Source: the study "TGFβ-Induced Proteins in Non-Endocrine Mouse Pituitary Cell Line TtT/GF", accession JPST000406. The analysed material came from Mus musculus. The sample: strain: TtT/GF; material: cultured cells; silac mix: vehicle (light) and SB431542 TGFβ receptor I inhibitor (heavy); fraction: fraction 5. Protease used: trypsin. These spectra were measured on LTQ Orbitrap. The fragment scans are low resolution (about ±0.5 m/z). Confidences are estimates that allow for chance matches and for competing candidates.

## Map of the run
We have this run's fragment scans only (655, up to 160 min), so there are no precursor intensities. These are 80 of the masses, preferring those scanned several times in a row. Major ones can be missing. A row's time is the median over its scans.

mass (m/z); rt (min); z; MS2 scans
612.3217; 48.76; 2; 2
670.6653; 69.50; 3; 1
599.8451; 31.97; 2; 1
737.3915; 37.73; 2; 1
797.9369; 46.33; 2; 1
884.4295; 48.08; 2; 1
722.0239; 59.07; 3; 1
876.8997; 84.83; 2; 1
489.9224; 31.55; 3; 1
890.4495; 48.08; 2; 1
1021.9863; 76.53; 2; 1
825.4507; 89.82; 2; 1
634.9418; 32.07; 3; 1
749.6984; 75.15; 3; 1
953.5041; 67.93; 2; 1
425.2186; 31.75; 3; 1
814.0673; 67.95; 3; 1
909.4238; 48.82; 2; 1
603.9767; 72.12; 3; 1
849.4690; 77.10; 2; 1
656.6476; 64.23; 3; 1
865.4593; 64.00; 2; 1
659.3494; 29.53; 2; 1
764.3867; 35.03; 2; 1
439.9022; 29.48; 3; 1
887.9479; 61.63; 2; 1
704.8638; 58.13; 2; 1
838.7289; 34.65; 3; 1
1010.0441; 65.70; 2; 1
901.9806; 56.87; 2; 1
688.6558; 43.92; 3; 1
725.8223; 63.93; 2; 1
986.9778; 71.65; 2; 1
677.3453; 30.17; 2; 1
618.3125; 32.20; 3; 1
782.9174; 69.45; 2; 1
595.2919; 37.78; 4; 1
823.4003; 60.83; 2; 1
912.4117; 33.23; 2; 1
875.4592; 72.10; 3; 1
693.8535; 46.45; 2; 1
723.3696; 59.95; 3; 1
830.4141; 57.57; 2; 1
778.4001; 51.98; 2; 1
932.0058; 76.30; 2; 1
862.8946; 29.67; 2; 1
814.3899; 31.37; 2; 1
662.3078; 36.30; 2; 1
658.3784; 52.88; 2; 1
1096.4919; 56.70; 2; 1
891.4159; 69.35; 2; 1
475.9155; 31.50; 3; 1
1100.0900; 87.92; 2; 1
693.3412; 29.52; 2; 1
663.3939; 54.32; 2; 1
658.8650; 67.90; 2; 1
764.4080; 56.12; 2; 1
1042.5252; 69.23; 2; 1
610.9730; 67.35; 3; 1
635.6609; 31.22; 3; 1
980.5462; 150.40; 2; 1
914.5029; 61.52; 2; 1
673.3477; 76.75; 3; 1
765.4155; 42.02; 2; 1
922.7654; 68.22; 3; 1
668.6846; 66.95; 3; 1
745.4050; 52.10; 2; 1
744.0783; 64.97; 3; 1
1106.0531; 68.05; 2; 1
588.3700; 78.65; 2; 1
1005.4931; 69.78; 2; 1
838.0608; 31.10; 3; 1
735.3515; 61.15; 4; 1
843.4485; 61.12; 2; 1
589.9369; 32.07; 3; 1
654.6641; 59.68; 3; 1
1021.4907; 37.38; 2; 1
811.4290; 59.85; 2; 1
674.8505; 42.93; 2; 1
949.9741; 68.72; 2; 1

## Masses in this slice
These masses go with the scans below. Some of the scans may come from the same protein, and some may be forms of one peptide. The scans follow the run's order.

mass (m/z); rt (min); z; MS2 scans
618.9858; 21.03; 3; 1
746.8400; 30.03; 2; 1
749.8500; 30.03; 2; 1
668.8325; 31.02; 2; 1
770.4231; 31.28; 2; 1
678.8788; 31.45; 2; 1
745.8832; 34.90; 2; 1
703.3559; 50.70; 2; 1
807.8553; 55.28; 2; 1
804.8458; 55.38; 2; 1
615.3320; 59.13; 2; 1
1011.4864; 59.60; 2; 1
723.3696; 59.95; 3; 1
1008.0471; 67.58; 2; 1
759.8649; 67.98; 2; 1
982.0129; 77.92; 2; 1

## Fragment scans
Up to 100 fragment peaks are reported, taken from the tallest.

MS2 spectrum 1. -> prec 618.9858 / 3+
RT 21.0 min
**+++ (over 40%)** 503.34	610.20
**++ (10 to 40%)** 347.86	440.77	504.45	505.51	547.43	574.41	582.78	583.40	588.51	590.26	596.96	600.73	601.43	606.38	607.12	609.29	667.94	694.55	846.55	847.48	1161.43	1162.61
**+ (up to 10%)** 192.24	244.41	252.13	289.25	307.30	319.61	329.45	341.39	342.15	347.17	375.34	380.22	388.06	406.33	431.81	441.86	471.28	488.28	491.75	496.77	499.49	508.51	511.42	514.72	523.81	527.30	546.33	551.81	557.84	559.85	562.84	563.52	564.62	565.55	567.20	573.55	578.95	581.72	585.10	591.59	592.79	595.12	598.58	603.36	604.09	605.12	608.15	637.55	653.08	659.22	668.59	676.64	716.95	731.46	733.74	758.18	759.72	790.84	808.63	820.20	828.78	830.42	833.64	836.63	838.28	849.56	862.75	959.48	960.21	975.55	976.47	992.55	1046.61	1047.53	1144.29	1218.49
Sequence: SPGTR(+6)PEDEADGK(+6)PPQR(+6)
Posterior probability: 99%
Peak labels:
- y6^2+, 347.86
- y3, 406.33
- y8^2+, 440.77
- y4, 503.34
- y4 M+1, 504.45
- y9^2+ or b5, 505.51
- y10^2+, 562.84
- a6, 574.41
- b11^2+, 581.72
- y16^3+, 590.26
- b12^2+, 610.20
- y5, 637.55
- y6, 694.55
- b7, 731.46
- b8, 846.55
- b8 M+1, 847.48
- b9, 975.55
- b10, 1046.61
- b10 M+1, 1047.53
- b11, 1161.43
- b11 M+1, 1162.61
- b12, 1218.49

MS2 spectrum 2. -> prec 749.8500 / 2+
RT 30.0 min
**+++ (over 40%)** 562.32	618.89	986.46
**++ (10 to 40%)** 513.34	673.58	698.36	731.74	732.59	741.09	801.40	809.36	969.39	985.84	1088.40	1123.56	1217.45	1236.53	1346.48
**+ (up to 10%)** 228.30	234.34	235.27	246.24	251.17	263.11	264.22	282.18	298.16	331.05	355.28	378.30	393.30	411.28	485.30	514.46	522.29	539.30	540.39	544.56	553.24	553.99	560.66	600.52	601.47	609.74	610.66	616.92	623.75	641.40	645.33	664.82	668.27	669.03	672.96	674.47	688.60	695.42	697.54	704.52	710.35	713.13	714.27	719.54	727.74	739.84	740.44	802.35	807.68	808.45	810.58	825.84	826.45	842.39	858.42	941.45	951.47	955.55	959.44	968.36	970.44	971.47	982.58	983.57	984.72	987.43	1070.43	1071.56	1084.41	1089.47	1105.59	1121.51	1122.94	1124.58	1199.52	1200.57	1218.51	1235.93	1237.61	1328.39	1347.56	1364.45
Sequence: YVLHC(cam)QGTEEEK(+6)
Posterior probability: 99%
Peak labels:
- a2, 235.27
- b2, 263.11
- y2, 282.18
- y3-H2O, 393.30
- y3, 411.28
- a4, 485.30
- b4, 513.34
- b4 M+1, 514.46
- y4-H2O, 522.29
- y4, 540.39
- y9^2+, 562.32
- y10^2+, 618.89
- y5, 641.40
- y6, 698.36
- p-H2O^2+, 741.09
- b6, 801.40
- b6 M+1, 802.35
- y7-H2O, 808.45
- y7-NH3, 809.36
- y7, 826.45
- b7, 858.42
- b8-H2O, 941.45
- b8, 959.44
- y8-H2O, 968.36
- y8-NH3, 969.39
- y8-NH3 M+1, 970.44
- y8, 986.46
- y8 M+1, 987.43
- b9-H2O, 1070.43
- b9, 1088.40
- b9 M+1, 1089.47
- y9-H2O, 1105.59
- y9, 1123.56
- y9 M+1, 1124.58
- b10, 1217.45
- b10 M+1, 1218.51
- y10, 1236.53
- y10 M+1, 1237.61
- b11, 1346.48
- b11 M+1, 1347.56

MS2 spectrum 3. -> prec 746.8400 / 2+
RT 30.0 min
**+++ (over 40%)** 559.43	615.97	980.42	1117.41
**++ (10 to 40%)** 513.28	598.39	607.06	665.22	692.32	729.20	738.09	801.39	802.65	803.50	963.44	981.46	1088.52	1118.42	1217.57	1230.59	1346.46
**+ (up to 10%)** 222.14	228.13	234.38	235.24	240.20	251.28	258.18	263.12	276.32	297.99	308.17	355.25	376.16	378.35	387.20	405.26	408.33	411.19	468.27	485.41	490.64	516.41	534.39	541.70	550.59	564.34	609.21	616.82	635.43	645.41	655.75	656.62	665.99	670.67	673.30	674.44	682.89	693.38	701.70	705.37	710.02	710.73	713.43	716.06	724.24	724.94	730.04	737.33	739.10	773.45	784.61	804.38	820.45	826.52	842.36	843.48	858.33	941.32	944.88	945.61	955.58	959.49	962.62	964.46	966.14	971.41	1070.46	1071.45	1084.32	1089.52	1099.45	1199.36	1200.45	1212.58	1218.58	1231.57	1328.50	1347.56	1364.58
Relative to scan 2, this peptide measures about 6.02 Da lighter. Recurring here: scan 2's b2, b4, b6, b7, b8, b9, b10 and b11. Shifted by that mass: that scan's y2 to 276.32, y3 to 405.26, y4 to 534.39, y5 to 635.43, y6 to 692.32.
Sequence: YVLHC(cam)QGTEEEK
Posterior probability: 99%
Peak labels:
- a2, 235.24
- y2-H2O, 258.18
- b2, 263.12
- y2, 276.32
- y3-H2O, 387.20
- y3, 405.26
- a4, 485.41
- b4, 513.28
- y4, 534.39
- y9^2+, 559.43
- y10-H2O^2+, 607.06
- y10^2+, 615.97
- y5, 635.43
- a5, 645.41
- b5, 673.30
- y6, 692.32
- y6 M+1, 693.38
- p-H2O^2+, 738.09
- b6, 801.39
- y7, 820.45
- b7, 858.33
- b8, 959.49
- y8-NH3, 963.44
- y8-NH3 M+1, 964.46
- y8, 980.42
- y8 M+1, 981.46
- b9-H2O, 1070.46
- b9, 1088.52
- b9 M+1, 1089.52
- y9-H2O, 1099.45
- y9, 1117.41
- y9 M+1, 1118.42
- b10, 1217.57
- b10 M+1, 1218.58
- y10, 1230.59
- y10 M+1, 1231.57
- b11, 1346.46
- b11 M+1, 1347.56

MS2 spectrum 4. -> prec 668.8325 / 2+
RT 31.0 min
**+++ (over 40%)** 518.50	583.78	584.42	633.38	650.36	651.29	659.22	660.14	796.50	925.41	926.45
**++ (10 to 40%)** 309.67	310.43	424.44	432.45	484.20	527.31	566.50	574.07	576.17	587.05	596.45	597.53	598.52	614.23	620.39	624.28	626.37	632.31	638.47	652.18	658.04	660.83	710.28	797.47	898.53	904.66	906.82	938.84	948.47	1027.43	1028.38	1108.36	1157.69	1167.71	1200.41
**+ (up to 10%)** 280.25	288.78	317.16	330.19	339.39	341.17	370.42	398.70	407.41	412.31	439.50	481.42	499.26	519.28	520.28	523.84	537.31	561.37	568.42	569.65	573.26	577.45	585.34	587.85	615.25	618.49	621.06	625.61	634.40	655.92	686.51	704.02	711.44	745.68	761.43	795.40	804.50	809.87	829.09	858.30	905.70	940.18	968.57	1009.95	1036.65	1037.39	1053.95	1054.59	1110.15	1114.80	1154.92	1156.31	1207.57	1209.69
Sequence: AVLQEYGHEER(+6)
Posterior probability: 99%
Peak labels:
- y2, 310.43
- b4, 412.31
- y3, 439.50
- y8^2+, 527.31
- y4, 576.17
- y9^2+, 583.78
- y5, 633.38
- y5 M+1, 634.40
- b6-H2O, 686.51
- b7, 761.43
- y6, 796.50
- y6 M+1, 797.47
- b8, 898.53
- y7, 925.41
- y7 M+1, 926.45
- b9, 1027.43

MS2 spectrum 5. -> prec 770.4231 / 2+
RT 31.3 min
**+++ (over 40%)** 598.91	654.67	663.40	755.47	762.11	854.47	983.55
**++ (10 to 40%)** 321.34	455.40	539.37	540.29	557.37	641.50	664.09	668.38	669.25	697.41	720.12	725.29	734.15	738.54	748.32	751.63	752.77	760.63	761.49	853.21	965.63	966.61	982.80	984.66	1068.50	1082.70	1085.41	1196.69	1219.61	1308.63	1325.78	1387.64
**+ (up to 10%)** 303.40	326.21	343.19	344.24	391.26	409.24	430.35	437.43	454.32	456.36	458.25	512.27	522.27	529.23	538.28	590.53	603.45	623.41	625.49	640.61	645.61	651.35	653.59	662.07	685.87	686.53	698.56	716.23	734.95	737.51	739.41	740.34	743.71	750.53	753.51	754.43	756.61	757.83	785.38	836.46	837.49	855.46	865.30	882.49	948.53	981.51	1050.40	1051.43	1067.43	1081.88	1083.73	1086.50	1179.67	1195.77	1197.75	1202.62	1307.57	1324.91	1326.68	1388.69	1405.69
Sequence: TLENVEVNGEK(+6)PAK(+6)
Posterior probability: 99%
Peak labels:
- y3, 321.34
- b3-H2O, 326.21
- b3, 344.24
- a4, 430.35
- y4-H2O, 437.43
- y4, 455.40
- y4 M+1, 456.36
- b4, 458.25
- b5-H2O, 539.37
- b5-NH3, 540.29
- b5, 557.37
- y11^2+, 598.91
- y6-H2O, 623.41
- y6, 641.50
- y12^2+, 663.40
- b6-H2O, 668.38
- b6, 686.53
- y13^2+, 720.12
- y7-H2O, 737.51
- y7, 755.47
- y7 M+1, 756.61
- p-H2O^2+, 761.49
- b7, 785.38
- y8-NH3, 837.49
- y8, 854.47
- y8 M+1, 855.46
- b8-NH3, 882.49
- y9-H2O, 965.63
- y9, 983.55
- y9 M+1, 984.66
- b10-NH3, 1068.50
- y10, 1082.70
- y10 M+1, 1083.73
- y11-NH3, 1179.67
- y11, 1196.69
- y11 M+1, 1197.75
- b11-NH3, 1202.62
- b11, 1219.61
- y12, 1325.78
- y12 M+1, 1326.68
- b13, 1387.64
- b13 M+1, 1388.69

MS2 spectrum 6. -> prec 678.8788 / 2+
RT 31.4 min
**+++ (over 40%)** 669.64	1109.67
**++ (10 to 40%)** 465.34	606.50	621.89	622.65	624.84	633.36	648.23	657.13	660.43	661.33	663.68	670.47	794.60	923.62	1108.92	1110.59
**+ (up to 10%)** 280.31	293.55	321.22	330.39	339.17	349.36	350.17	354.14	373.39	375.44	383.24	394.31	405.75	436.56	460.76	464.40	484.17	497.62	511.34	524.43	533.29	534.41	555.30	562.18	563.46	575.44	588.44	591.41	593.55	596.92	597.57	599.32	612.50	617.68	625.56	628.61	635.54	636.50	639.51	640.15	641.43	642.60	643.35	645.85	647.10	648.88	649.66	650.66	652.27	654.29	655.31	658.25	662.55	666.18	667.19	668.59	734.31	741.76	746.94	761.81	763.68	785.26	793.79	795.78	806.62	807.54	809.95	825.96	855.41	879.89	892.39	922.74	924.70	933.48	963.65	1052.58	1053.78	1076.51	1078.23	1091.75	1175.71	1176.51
Sequence: IK(+6)GEELSEANVR(+6)
Posterior probability: 99%
Peak labels:
- y2, 280.31
- y3, 394.31
- y4, 465.34
- b5, 563.46
- p-H2O^2+, 669.64
- b7, 763.68
- y7, 794.60
- y7 M+1, 795.78
- y8, 923.62
- y8 M+1, 924.70
- b9, 963.65
- y9, 1052.58
- y10-H2O, 1091.75
- y10, 1109.67
- y10 M+1, 1110.59

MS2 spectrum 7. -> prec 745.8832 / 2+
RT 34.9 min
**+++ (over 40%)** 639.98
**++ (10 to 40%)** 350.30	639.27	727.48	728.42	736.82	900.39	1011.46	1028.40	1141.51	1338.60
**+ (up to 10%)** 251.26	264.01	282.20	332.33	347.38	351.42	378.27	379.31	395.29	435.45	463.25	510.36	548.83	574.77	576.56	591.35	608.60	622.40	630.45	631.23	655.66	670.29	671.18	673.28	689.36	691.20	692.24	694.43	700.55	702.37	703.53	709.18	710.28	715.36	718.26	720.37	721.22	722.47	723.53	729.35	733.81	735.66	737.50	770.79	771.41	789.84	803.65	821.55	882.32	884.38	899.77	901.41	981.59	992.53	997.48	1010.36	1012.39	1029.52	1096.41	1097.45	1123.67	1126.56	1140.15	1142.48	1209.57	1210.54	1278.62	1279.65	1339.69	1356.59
Sequence: IVHLQETC(cam)DLEK(+6)
Posterior probability: 99%
Peak labels:
- b3-H2O, 332.33
- b3, 350.30
- b3 M+1, 351.42
- y3, 395.29
- b4, 463.25
- y4, 510.36
- b5, 591.35
- y10^2+, 639.98
- y5, 670.29
- y5 M+1, 671.18
- y11^2+, 689.36
- b6-H2O, 702.37
- b6, 720.37
- b6 M+1, 721.22
- p-H2O^2+, 736.82
- y6, 771.41
- b7, 821.55
- y7-H2O, 882.32
- y7, 900.39
- y7 M+1, 901.41
- y8-H2O, 1010.36
- y8-NH3, 1011.46
- y8-NH3 M+1, 1012.39
- y8, 1028.40
- y8 M+1, 1029.52
- b9, 1096.41
- b9 M+1, 1097.45
- y9, 1141.51
- y9 M+1, 1142.48
- b10, 1209.57
- b10 M+1, 1210.54
- y10, 1278.62
- y10 M+1, 1279.65
- b11, 1338.60
- b11 M+1, 1339.69

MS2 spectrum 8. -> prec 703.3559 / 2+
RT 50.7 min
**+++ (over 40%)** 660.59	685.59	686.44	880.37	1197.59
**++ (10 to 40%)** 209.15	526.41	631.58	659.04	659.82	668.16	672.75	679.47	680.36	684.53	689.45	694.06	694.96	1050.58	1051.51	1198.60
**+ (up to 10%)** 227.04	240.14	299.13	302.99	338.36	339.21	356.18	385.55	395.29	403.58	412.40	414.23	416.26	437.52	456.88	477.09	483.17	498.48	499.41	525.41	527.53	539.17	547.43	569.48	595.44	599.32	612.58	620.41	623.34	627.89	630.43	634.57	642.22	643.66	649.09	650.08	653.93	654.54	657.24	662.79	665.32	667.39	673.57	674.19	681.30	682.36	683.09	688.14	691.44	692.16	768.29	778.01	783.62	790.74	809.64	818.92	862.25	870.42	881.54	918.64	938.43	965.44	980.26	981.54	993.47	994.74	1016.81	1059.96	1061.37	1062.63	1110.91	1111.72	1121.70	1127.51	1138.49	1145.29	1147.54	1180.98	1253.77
Sequence: AHFGLPSVEAEDK(+6)
Posterior probability: 99%
Peak labels:
- b2, 209.15
- b3, 356.18
- b4-H2O, 395.29
- b5, 526.41
- b5 M+1, 527.53
- b6, 623.34
- y12-H2O^2+, 659.04
- y12^2+, 668.16
- y6-NH3, 679.47
- y8, 880.37
- y8 M+1, 881.54
- b9, 938.43
- a10, 981.54
- y9, 993.47
- y10, 1050.58
- y10 M+1, 1051.51
- b11, 1138.49
- y11, 1197.59
- y11 M+1, 1198.60

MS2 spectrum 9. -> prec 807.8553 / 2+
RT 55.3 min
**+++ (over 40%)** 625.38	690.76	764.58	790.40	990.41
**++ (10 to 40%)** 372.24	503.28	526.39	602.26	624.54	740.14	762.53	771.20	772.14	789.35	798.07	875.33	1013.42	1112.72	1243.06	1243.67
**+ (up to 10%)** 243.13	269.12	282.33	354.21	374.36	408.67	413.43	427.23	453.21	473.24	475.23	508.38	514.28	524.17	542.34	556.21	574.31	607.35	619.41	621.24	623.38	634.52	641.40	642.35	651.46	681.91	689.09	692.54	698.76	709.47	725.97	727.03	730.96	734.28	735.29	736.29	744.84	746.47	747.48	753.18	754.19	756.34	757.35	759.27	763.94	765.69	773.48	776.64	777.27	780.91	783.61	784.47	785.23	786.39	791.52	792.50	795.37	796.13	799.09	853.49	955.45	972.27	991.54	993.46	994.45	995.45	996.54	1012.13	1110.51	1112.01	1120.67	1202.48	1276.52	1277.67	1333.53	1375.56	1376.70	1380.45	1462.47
Sequence: AYHMVC(cam)LDPDMEK(+6)
Posterior probability: 99%
Peak labels:
- y2, 282.33
- b3-H2O, 354.21
- b3, 372.24
- a4, 475.23
- b4, 503.28
- a5, 574.31
- b5, 602.26
- y5-H2O, 607.35
- y5, 625.38
- y11^2+, 690.76
- y6, 740.14
- b6, 762.53
- y7, 853.49
- b7, 875.33
- b8, 990.41
- b8 M+1, 991.54
- y8-H2O, 995.45
- y8, 1013.42
- y9, 1112.72
- b10, 1202.48
- y10, 1243.67
- b11, 1333.53
- b12, 1462.47

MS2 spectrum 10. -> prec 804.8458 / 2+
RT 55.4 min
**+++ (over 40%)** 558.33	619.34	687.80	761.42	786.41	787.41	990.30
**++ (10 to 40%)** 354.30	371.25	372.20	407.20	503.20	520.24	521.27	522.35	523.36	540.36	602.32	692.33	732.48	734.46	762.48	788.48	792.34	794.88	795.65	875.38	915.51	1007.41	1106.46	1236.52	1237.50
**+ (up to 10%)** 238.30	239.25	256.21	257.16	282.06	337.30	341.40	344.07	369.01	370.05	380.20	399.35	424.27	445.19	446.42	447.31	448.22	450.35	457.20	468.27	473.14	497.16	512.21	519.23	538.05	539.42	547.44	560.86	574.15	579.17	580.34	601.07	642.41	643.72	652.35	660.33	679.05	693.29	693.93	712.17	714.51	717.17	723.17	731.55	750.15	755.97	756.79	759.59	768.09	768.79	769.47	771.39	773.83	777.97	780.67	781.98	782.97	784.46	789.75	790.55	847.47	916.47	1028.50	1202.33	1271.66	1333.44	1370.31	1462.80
Compared with scan 9, the neutral mass is about 6.02 Da lighter. Shared peaks include that scan's b4, b5, b7, b8, b11 and b12. Shifted by that mass: scan 9's y5 to 619.34, y6 to 734.46, y7 to 847.47, y8 to 1007.41, y9 to 1106.46.
Sequence: AYHMVC(cam)LDPDMEK
Posterior probability: 99%
Peak labels:
- a3, 344.07
- b3-H2O, 354.30
- y3, 407.20
- b4, 503.20
- b5, 602.32
- y5, 619.34
- y11^2+, 687.80
- y6, 734.46
- p-H2O^2+, 795.65
- y7, 847.47
- b7, 875.38
- b8, 990.30
- y8, 1007.41
- y9, 1106.46
- y10, 1237.50
- b11, 1333.44
- b12, 1462.80

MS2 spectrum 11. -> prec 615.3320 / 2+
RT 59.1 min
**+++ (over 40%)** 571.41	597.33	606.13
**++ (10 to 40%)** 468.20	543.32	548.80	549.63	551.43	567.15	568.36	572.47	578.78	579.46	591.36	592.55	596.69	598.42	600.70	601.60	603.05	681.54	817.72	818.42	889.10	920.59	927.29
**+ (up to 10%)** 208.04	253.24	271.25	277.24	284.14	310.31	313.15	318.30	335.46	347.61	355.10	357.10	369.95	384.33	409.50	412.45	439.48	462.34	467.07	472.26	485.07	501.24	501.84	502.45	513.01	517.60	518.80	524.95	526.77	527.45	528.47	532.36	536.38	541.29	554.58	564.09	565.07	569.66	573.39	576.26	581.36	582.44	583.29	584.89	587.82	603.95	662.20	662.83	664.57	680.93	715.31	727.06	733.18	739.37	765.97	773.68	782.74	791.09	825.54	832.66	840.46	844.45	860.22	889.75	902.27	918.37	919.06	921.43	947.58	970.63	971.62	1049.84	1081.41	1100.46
Sequence: AGVLAHLEEER(+6)
Posterior probability: 99%
Peak labels:
- y2, 310.31
- b5, 412.45
- y9^2+ or y4-NH3, 551.43
- p-H2O^2+, 606.13
- y5, 681.54
- y6, 818.42
- b9, 920.59
- b9 M+1, 921.43
- b10, 1049.84

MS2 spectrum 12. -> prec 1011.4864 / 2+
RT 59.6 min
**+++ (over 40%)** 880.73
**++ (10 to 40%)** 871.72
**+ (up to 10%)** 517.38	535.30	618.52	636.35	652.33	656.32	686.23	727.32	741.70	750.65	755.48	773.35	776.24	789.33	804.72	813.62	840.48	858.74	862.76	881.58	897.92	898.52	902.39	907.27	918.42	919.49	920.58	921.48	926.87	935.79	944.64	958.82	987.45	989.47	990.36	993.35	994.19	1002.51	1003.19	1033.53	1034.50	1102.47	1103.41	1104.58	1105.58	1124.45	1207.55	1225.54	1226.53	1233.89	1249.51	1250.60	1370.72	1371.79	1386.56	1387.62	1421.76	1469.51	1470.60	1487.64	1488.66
Sequence: FDPYEHEALFHTPVEGK(+6)
Posterior probability: 99%
Peak labels:
- y5, 535.30
- y6, 636.35
- y7, 773.35
- y15-H2O^2+, 871.72
- y15^2+, 880.73
- b15^2+, 907.27
- b7, 918.42
- y8, 920.58
- y8 M+1, 921.48
- b8, 989.47
- b8 M+1, 990.36
- p-H2O^2+, 1002.51
- b9, 1102.47
- b9 M+1, 1103.41
- y10, 1104.58
- y10 M+1, 1105.58
- b10, 1249.51
- b10 M+1, 1250.60
- y12, 1370.72
- y12 M+1, 1371.79
- b11, 1386.56
- b11 M+1, 1387.62
- b12, 1487.64
- b12 M+1, 1488.66

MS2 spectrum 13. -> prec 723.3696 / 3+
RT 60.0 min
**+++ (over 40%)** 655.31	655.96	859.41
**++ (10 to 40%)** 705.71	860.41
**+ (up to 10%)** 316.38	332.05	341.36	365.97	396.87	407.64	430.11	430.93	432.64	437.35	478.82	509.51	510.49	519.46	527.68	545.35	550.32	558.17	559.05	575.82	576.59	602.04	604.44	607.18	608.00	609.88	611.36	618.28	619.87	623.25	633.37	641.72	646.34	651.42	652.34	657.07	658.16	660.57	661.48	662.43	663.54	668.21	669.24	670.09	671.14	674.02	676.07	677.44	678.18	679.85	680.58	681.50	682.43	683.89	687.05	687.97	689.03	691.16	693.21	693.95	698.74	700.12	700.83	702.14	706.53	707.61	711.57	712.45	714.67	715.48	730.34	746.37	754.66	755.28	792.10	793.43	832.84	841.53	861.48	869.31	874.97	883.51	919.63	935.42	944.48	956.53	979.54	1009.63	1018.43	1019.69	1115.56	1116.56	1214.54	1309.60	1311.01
Sequence: GGR(+6)PNEIEPPPPEMPPWQK(+6)
Posterior probability: 85%
Lower-ranked matches: something unlisted [15%]
Peak labels:
- b11^2+, 575.82
- y10^2+, 607.18
- y11^2+, 655.31
- y5, 661.48
- y5 M+1, 662.43
- b14^2+, 754.66
- b8, 859.41
- b8 M+1, 860.41
- b17^2+, 944.48
- b9, 956.53
- y8, 1018.43
- y9, 1115.56
- y9 M+1, 1116.56

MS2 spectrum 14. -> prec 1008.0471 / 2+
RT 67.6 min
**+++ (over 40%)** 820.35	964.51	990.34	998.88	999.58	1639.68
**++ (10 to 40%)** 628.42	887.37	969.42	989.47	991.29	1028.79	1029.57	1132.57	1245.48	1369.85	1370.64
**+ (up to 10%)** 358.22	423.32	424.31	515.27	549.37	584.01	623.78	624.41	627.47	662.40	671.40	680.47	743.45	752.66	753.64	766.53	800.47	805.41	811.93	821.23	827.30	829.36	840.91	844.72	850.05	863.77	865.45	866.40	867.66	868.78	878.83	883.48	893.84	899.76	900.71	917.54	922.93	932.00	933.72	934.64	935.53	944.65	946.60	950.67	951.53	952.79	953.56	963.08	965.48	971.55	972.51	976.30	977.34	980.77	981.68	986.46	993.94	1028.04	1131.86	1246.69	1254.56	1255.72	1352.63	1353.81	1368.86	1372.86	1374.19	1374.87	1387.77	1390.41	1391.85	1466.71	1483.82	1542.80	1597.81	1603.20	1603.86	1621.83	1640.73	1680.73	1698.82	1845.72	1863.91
Sequence: QLK(+6)PPAELYPEDINTFK(+6)
Posterior probability: 99%
Peak labels:
- b3-H2O, 358.22
- y4, 515.27
- b6-NH3, 624.41
- y5, 628.42
- y6, 743.45
- b7-NH3, 753.64
- y14^2+, 820.35
- b8-H2O, 865.45
- b8-NH3, 866.40
- b8, 883.48
- y15^2+, 887.37
- b16^2+, 932.00
- y8-H2O, 951.53
- y8, 969.42
- p-H2O^2+, 998.88
- b9-H2O, 1028.79
- b9-NH3, 1029.57
- y9, 1132.57
- y10, 1245.48
- b11-H2O, 1254.56
- b11-NH3, 1255.72
- b12-H2O, 1369.85
- b12-NH3, 1370.64
- b12, 1387.77
- b13-NH3, 1483.82
- y13, 1542.80
- b14-NH3, 1597.81
- y14-H2O, 1621.83
- y14, 1639.68
- y14 M+1, 1640.73
- b15-NH3, 1698.82

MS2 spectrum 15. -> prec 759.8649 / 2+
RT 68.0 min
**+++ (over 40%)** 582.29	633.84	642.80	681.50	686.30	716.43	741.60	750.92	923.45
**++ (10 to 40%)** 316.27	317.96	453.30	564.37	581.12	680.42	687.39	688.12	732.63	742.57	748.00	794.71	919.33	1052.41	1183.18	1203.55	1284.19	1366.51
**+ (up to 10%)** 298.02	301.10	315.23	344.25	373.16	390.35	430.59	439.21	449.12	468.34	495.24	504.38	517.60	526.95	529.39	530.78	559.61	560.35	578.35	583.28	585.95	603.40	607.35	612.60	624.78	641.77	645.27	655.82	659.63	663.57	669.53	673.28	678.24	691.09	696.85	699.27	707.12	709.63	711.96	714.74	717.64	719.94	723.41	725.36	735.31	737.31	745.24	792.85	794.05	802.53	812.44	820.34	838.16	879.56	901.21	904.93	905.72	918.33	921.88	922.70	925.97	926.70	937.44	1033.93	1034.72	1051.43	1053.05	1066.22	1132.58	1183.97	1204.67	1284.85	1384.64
Sequence: FSTMEELVEHYK(+6)
Posterior probability: 99%
Peak labels:
- y2, 316.27
- b3-H2O, 317.96
- a4, 439.21
- b4-H2O, 449.12
- y3, 453.30
- y4-H2O, 564.37
- b5-H2O, 578.35
- y4, 582.29
- y4 M+1, 583.28
- y10^2+, 642.80
- y5, 681.50
- y11^2+, 686.30
- b6, 725.36
- p-H2O^2+, 750.92
- b7-H2O, 820.34
- b8-H2O, 919.33
- y7, 923.45
- b8, 937.44
- y8, 1052.41
- b10, 1203.55
- b10 M+1, 1204.67
- y10, 1284.85
- b11, 1366.51

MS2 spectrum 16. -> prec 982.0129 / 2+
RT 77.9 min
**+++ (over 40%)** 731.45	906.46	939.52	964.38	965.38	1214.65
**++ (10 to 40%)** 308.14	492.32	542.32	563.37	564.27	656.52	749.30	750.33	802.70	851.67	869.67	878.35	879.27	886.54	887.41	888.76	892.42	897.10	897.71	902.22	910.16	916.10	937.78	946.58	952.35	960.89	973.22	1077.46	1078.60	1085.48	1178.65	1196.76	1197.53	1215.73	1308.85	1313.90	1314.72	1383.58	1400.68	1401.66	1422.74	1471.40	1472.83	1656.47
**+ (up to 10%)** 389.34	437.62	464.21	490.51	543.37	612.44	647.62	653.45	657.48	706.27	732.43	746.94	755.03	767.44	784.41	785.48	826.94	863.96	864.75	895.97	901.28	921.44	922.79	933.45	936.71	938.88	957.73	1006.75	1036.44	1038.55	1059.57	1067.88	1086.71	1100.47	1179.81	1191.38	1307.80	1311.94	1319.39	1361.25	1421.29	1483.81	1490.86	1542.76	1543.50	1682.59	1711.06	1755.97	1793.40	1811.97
Sequence: AHVLAASVEQATENFLEK(+6)
Posterior probability: 99%
Peak labels:
- b3, 308.14
- a5, 464.21
- b5, 492.32
- y4, 542.32
- b6, 563.37
- y5, 656.52
- b8-H2O, 731.45
- b8-H2O M+1, 732.43
- b8, 749.30
- y6-H2O, 767.44
- y6, 785.48
- b9 or y16^2+, 878.35
- y7, 886.54
- y7 M+1, 887.41
- y8-H2O, 939.52
- y17^2+, 946.58
- y8, 957.73
- p-H2O^2+, 973.22
- b10, 1006.75
- b11-H2O, 1059.57
- b11, 1077.46
- b11 M+1, 1078.60
- y9, 1085.48
- b12, 1178.65
- b12 M+1, 1179.81
- y10, 1214.65
- y10 M+1, 1215.73
- b13, 1307.80
- y11, 1313.90
- y11 M+1, 1314.72
- y12, 1400.68
- y14, 1542.76

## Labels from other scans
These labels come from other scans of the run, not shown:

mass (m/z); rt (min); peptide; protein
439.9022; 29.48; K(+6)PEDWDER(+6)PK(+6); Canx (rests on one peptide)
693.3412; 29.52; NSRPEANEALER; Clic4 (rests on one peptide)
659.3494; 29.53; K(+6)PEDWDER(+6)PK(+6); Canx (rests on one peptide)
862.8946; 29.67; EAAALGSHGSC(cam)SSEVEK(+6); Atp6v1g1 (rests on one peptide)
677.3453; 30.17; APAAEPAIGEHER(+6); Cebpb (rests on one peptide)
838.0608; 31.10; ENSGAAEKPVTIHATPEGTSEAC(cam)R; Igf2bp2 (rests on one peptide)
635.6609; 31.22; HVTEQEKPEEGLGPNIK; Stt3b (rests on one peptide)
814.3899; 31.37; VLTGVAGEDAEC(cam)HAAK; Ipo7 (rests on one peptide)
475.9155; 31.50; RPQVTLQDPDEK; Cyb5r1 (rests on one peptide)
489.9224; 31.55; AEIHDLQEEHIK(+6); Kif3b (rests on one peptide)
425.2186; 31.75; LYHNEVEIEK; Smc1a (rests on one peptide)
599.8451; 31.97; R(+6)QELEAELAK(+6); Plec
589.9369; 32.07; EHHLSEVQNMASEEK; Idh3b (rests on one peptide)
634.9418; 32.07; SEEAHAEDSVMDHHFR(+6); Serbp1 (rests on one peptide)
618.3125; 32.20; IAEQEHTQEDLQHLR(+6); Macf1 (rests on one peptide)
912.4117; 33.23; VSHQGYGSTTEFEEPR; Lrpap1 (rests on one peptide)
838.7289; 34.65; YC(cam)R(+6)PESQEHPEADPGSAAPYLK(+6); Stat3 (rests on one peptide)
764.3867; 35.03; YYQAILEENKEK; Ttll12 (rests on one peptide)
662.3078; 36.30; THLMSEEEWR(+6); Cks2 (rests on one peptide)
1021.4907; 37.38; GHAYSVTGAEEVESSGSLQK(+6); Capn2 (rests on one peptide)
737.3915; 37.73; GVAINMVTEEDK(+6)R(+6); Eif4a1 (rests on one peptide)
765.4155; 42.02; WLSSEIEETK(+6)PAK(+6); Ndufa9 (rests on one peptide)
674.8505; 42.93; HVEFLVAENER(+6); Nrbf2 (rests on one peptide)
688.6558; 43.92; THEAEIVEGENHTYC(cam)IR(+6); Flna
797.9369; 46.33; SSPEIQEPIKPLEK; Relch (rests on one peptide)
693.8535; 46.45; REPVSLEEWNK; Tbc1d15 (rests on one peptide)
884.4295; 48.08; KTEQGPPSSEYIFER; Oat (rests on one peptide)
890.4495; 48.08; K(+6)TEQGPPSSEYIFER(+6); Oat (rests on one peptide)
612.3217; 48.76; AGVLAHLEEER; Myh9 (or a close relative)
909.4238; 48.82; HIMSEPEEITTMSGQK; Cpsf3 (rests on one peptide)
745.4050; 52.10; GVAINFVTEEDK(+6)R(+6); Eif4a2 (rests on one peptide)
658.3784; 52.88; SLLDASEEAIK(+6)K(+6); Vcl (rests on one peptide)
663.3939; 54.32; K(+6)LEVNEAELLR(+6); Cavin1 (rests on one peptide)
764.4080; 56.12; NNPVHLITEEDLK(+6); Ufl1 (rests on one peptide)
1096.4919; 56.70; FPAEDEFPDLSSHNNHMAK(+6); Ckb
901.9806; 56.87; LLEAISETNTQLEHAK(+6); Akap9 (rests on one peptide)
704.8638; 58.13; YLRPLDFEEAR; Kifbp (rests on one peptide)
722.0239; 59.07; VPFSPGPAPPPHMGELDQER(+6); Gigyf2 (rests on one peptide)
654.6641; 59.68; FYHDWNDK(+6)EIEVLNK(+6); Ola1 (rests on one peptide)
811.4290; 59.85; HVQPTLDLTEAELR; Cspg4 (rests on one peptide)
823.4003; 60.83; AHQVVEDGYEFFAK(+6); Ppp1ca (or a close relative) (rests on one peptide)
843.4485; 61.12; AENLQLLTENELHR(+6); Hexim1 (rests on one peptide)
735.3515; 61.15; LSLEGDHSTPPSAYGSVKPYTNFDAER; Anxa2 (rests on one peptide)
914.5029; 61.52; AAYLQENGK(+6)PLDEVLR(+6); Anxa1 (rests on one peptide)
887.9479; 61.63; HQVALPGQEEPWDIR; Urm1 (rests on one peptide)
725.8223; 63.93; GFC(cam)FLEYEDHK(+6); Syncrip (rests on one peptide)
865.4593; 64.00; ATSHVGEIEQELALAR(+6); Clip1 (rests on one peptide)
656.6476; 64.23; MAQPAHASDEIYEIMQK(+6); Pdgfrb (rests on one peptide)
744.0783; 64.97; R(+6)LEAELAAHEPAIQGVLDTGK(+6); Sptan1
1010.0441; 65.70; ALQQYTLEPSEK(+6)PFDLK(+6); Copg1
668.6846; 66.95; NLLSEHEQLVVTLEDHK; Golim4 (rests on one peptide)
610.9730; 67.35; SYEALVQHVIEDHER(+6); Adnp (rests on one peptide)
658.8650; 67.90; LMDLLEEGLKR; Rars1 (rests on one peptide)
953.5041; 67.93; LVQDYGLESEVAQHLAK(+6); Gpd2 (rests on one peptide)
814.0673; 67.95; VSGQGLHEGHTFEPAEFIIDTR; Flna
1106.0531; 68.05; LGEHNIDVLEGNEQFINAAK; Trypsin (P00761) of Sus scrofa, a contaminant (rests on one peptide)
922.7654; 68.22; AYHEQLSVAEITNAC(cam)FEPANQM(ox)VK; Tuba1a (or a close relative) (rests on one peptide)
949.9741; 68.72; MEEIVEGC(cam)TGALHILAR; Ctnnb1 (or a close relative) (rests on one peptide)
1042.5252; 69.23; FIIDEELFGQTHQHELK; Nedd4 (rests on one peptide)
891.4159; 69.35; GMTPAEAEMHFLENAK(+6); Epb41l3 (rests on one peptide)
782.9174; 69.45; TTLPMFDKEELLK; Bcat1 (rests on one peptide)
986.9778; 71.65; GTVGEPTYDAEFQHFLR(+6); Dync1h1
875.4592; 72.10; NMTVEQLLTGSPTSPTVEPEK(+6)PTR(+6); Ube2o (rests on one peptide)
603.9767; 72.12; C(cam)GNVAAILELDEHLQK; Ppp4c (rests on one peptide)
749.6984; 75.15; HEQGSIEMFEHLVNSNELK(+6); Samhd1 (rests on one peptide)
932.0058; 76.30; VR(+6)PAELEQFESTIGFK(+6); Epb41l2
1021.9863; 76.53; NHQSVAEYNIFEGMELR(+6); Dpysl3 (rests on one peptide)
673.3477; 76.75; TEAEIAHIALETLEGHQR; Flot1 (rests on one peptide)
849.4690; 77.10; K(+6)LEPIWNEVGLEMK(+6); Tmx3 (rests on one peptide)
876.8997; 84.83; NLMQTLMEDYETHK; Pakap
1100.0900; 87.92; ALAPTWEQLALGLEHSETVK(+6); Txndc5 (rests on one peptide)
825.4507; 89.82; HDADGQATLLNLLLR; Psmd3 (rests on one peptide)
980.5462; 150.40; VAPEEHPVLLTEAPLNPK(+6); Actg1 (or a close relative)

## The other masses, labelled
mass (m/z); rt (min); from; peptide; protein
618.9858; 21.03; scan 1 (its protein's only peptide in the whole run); SPGTR(+6)PEDEADGK(+6)PPQR(+6); Slc6a6 (rests on one peptide)
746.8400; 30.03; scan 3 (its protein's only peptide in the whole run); YVLHC(cam)QGTEEEK; Etf1 (rests on one peptide)
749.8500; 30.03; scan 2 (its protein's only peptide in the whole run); YVLHC(cam)QGTEEEK(+6); Etf1 (rests on one peptide)
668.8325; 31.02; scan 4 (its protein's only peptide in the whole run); AVLQEYGHEER(+6); Trim32 (rests on one peptide)
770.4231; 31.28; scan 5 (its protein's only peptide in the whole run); TLENVEVNGEK(+6)PAK(+6); Ppid (rests on one peptide)
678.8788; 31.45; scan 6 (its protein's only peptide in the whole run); IK(+6)GEELSEANVR(+6); Dctn1 (rests on one peptide)
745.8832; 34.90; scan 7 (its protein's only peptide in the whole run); IVHLQETC(cam)DLEK(+6); Nln (rests on one peptide)
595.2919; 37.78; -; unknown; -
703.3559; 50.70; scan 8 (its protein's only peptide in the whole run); AHFGLPSVEAEDK(+6); Ap1m1 (rests on one peptide)
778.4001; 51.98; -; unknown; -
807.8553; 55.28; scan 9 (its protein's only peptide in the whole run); AYHMVC(cam)LDPDMEK(+6); Chd4 (rests on one peptide)
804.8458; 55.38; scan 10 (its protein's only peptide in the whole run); AYHMVC(cam)LDPDMEK; Chd4 (rests on one peptide)
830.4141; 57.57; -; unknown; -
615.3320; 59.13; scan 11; AGVLAHLEEER(+6); Myh9 (or a close relative)
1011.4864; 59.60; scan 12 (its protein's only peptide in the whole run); FDPYEHEALFHTPVEGK(+6); Grpel1 (rests on one peptide)
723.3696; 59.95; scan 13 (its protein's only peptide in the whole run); GGR(+6)PNEIEPPPPEMPPWQK(+6); Fam98a (or a close relative) (rests on one peptide)
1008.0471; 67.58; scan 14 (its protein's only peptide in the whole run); QLK(+6)PPAELYPEDINTFK(+6); Immt (rests on one peptide)
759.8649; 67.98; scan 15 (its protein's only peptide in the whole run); FSTMEELVEHYK(+6); Nck1 (rests on one peptide)
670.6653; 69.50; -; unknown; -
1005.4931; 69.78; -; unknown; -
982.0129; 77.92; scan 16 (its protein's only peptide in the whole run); AHVLAASVEQATENFLEK(+6); Ctnna1 (rests on one peptide)
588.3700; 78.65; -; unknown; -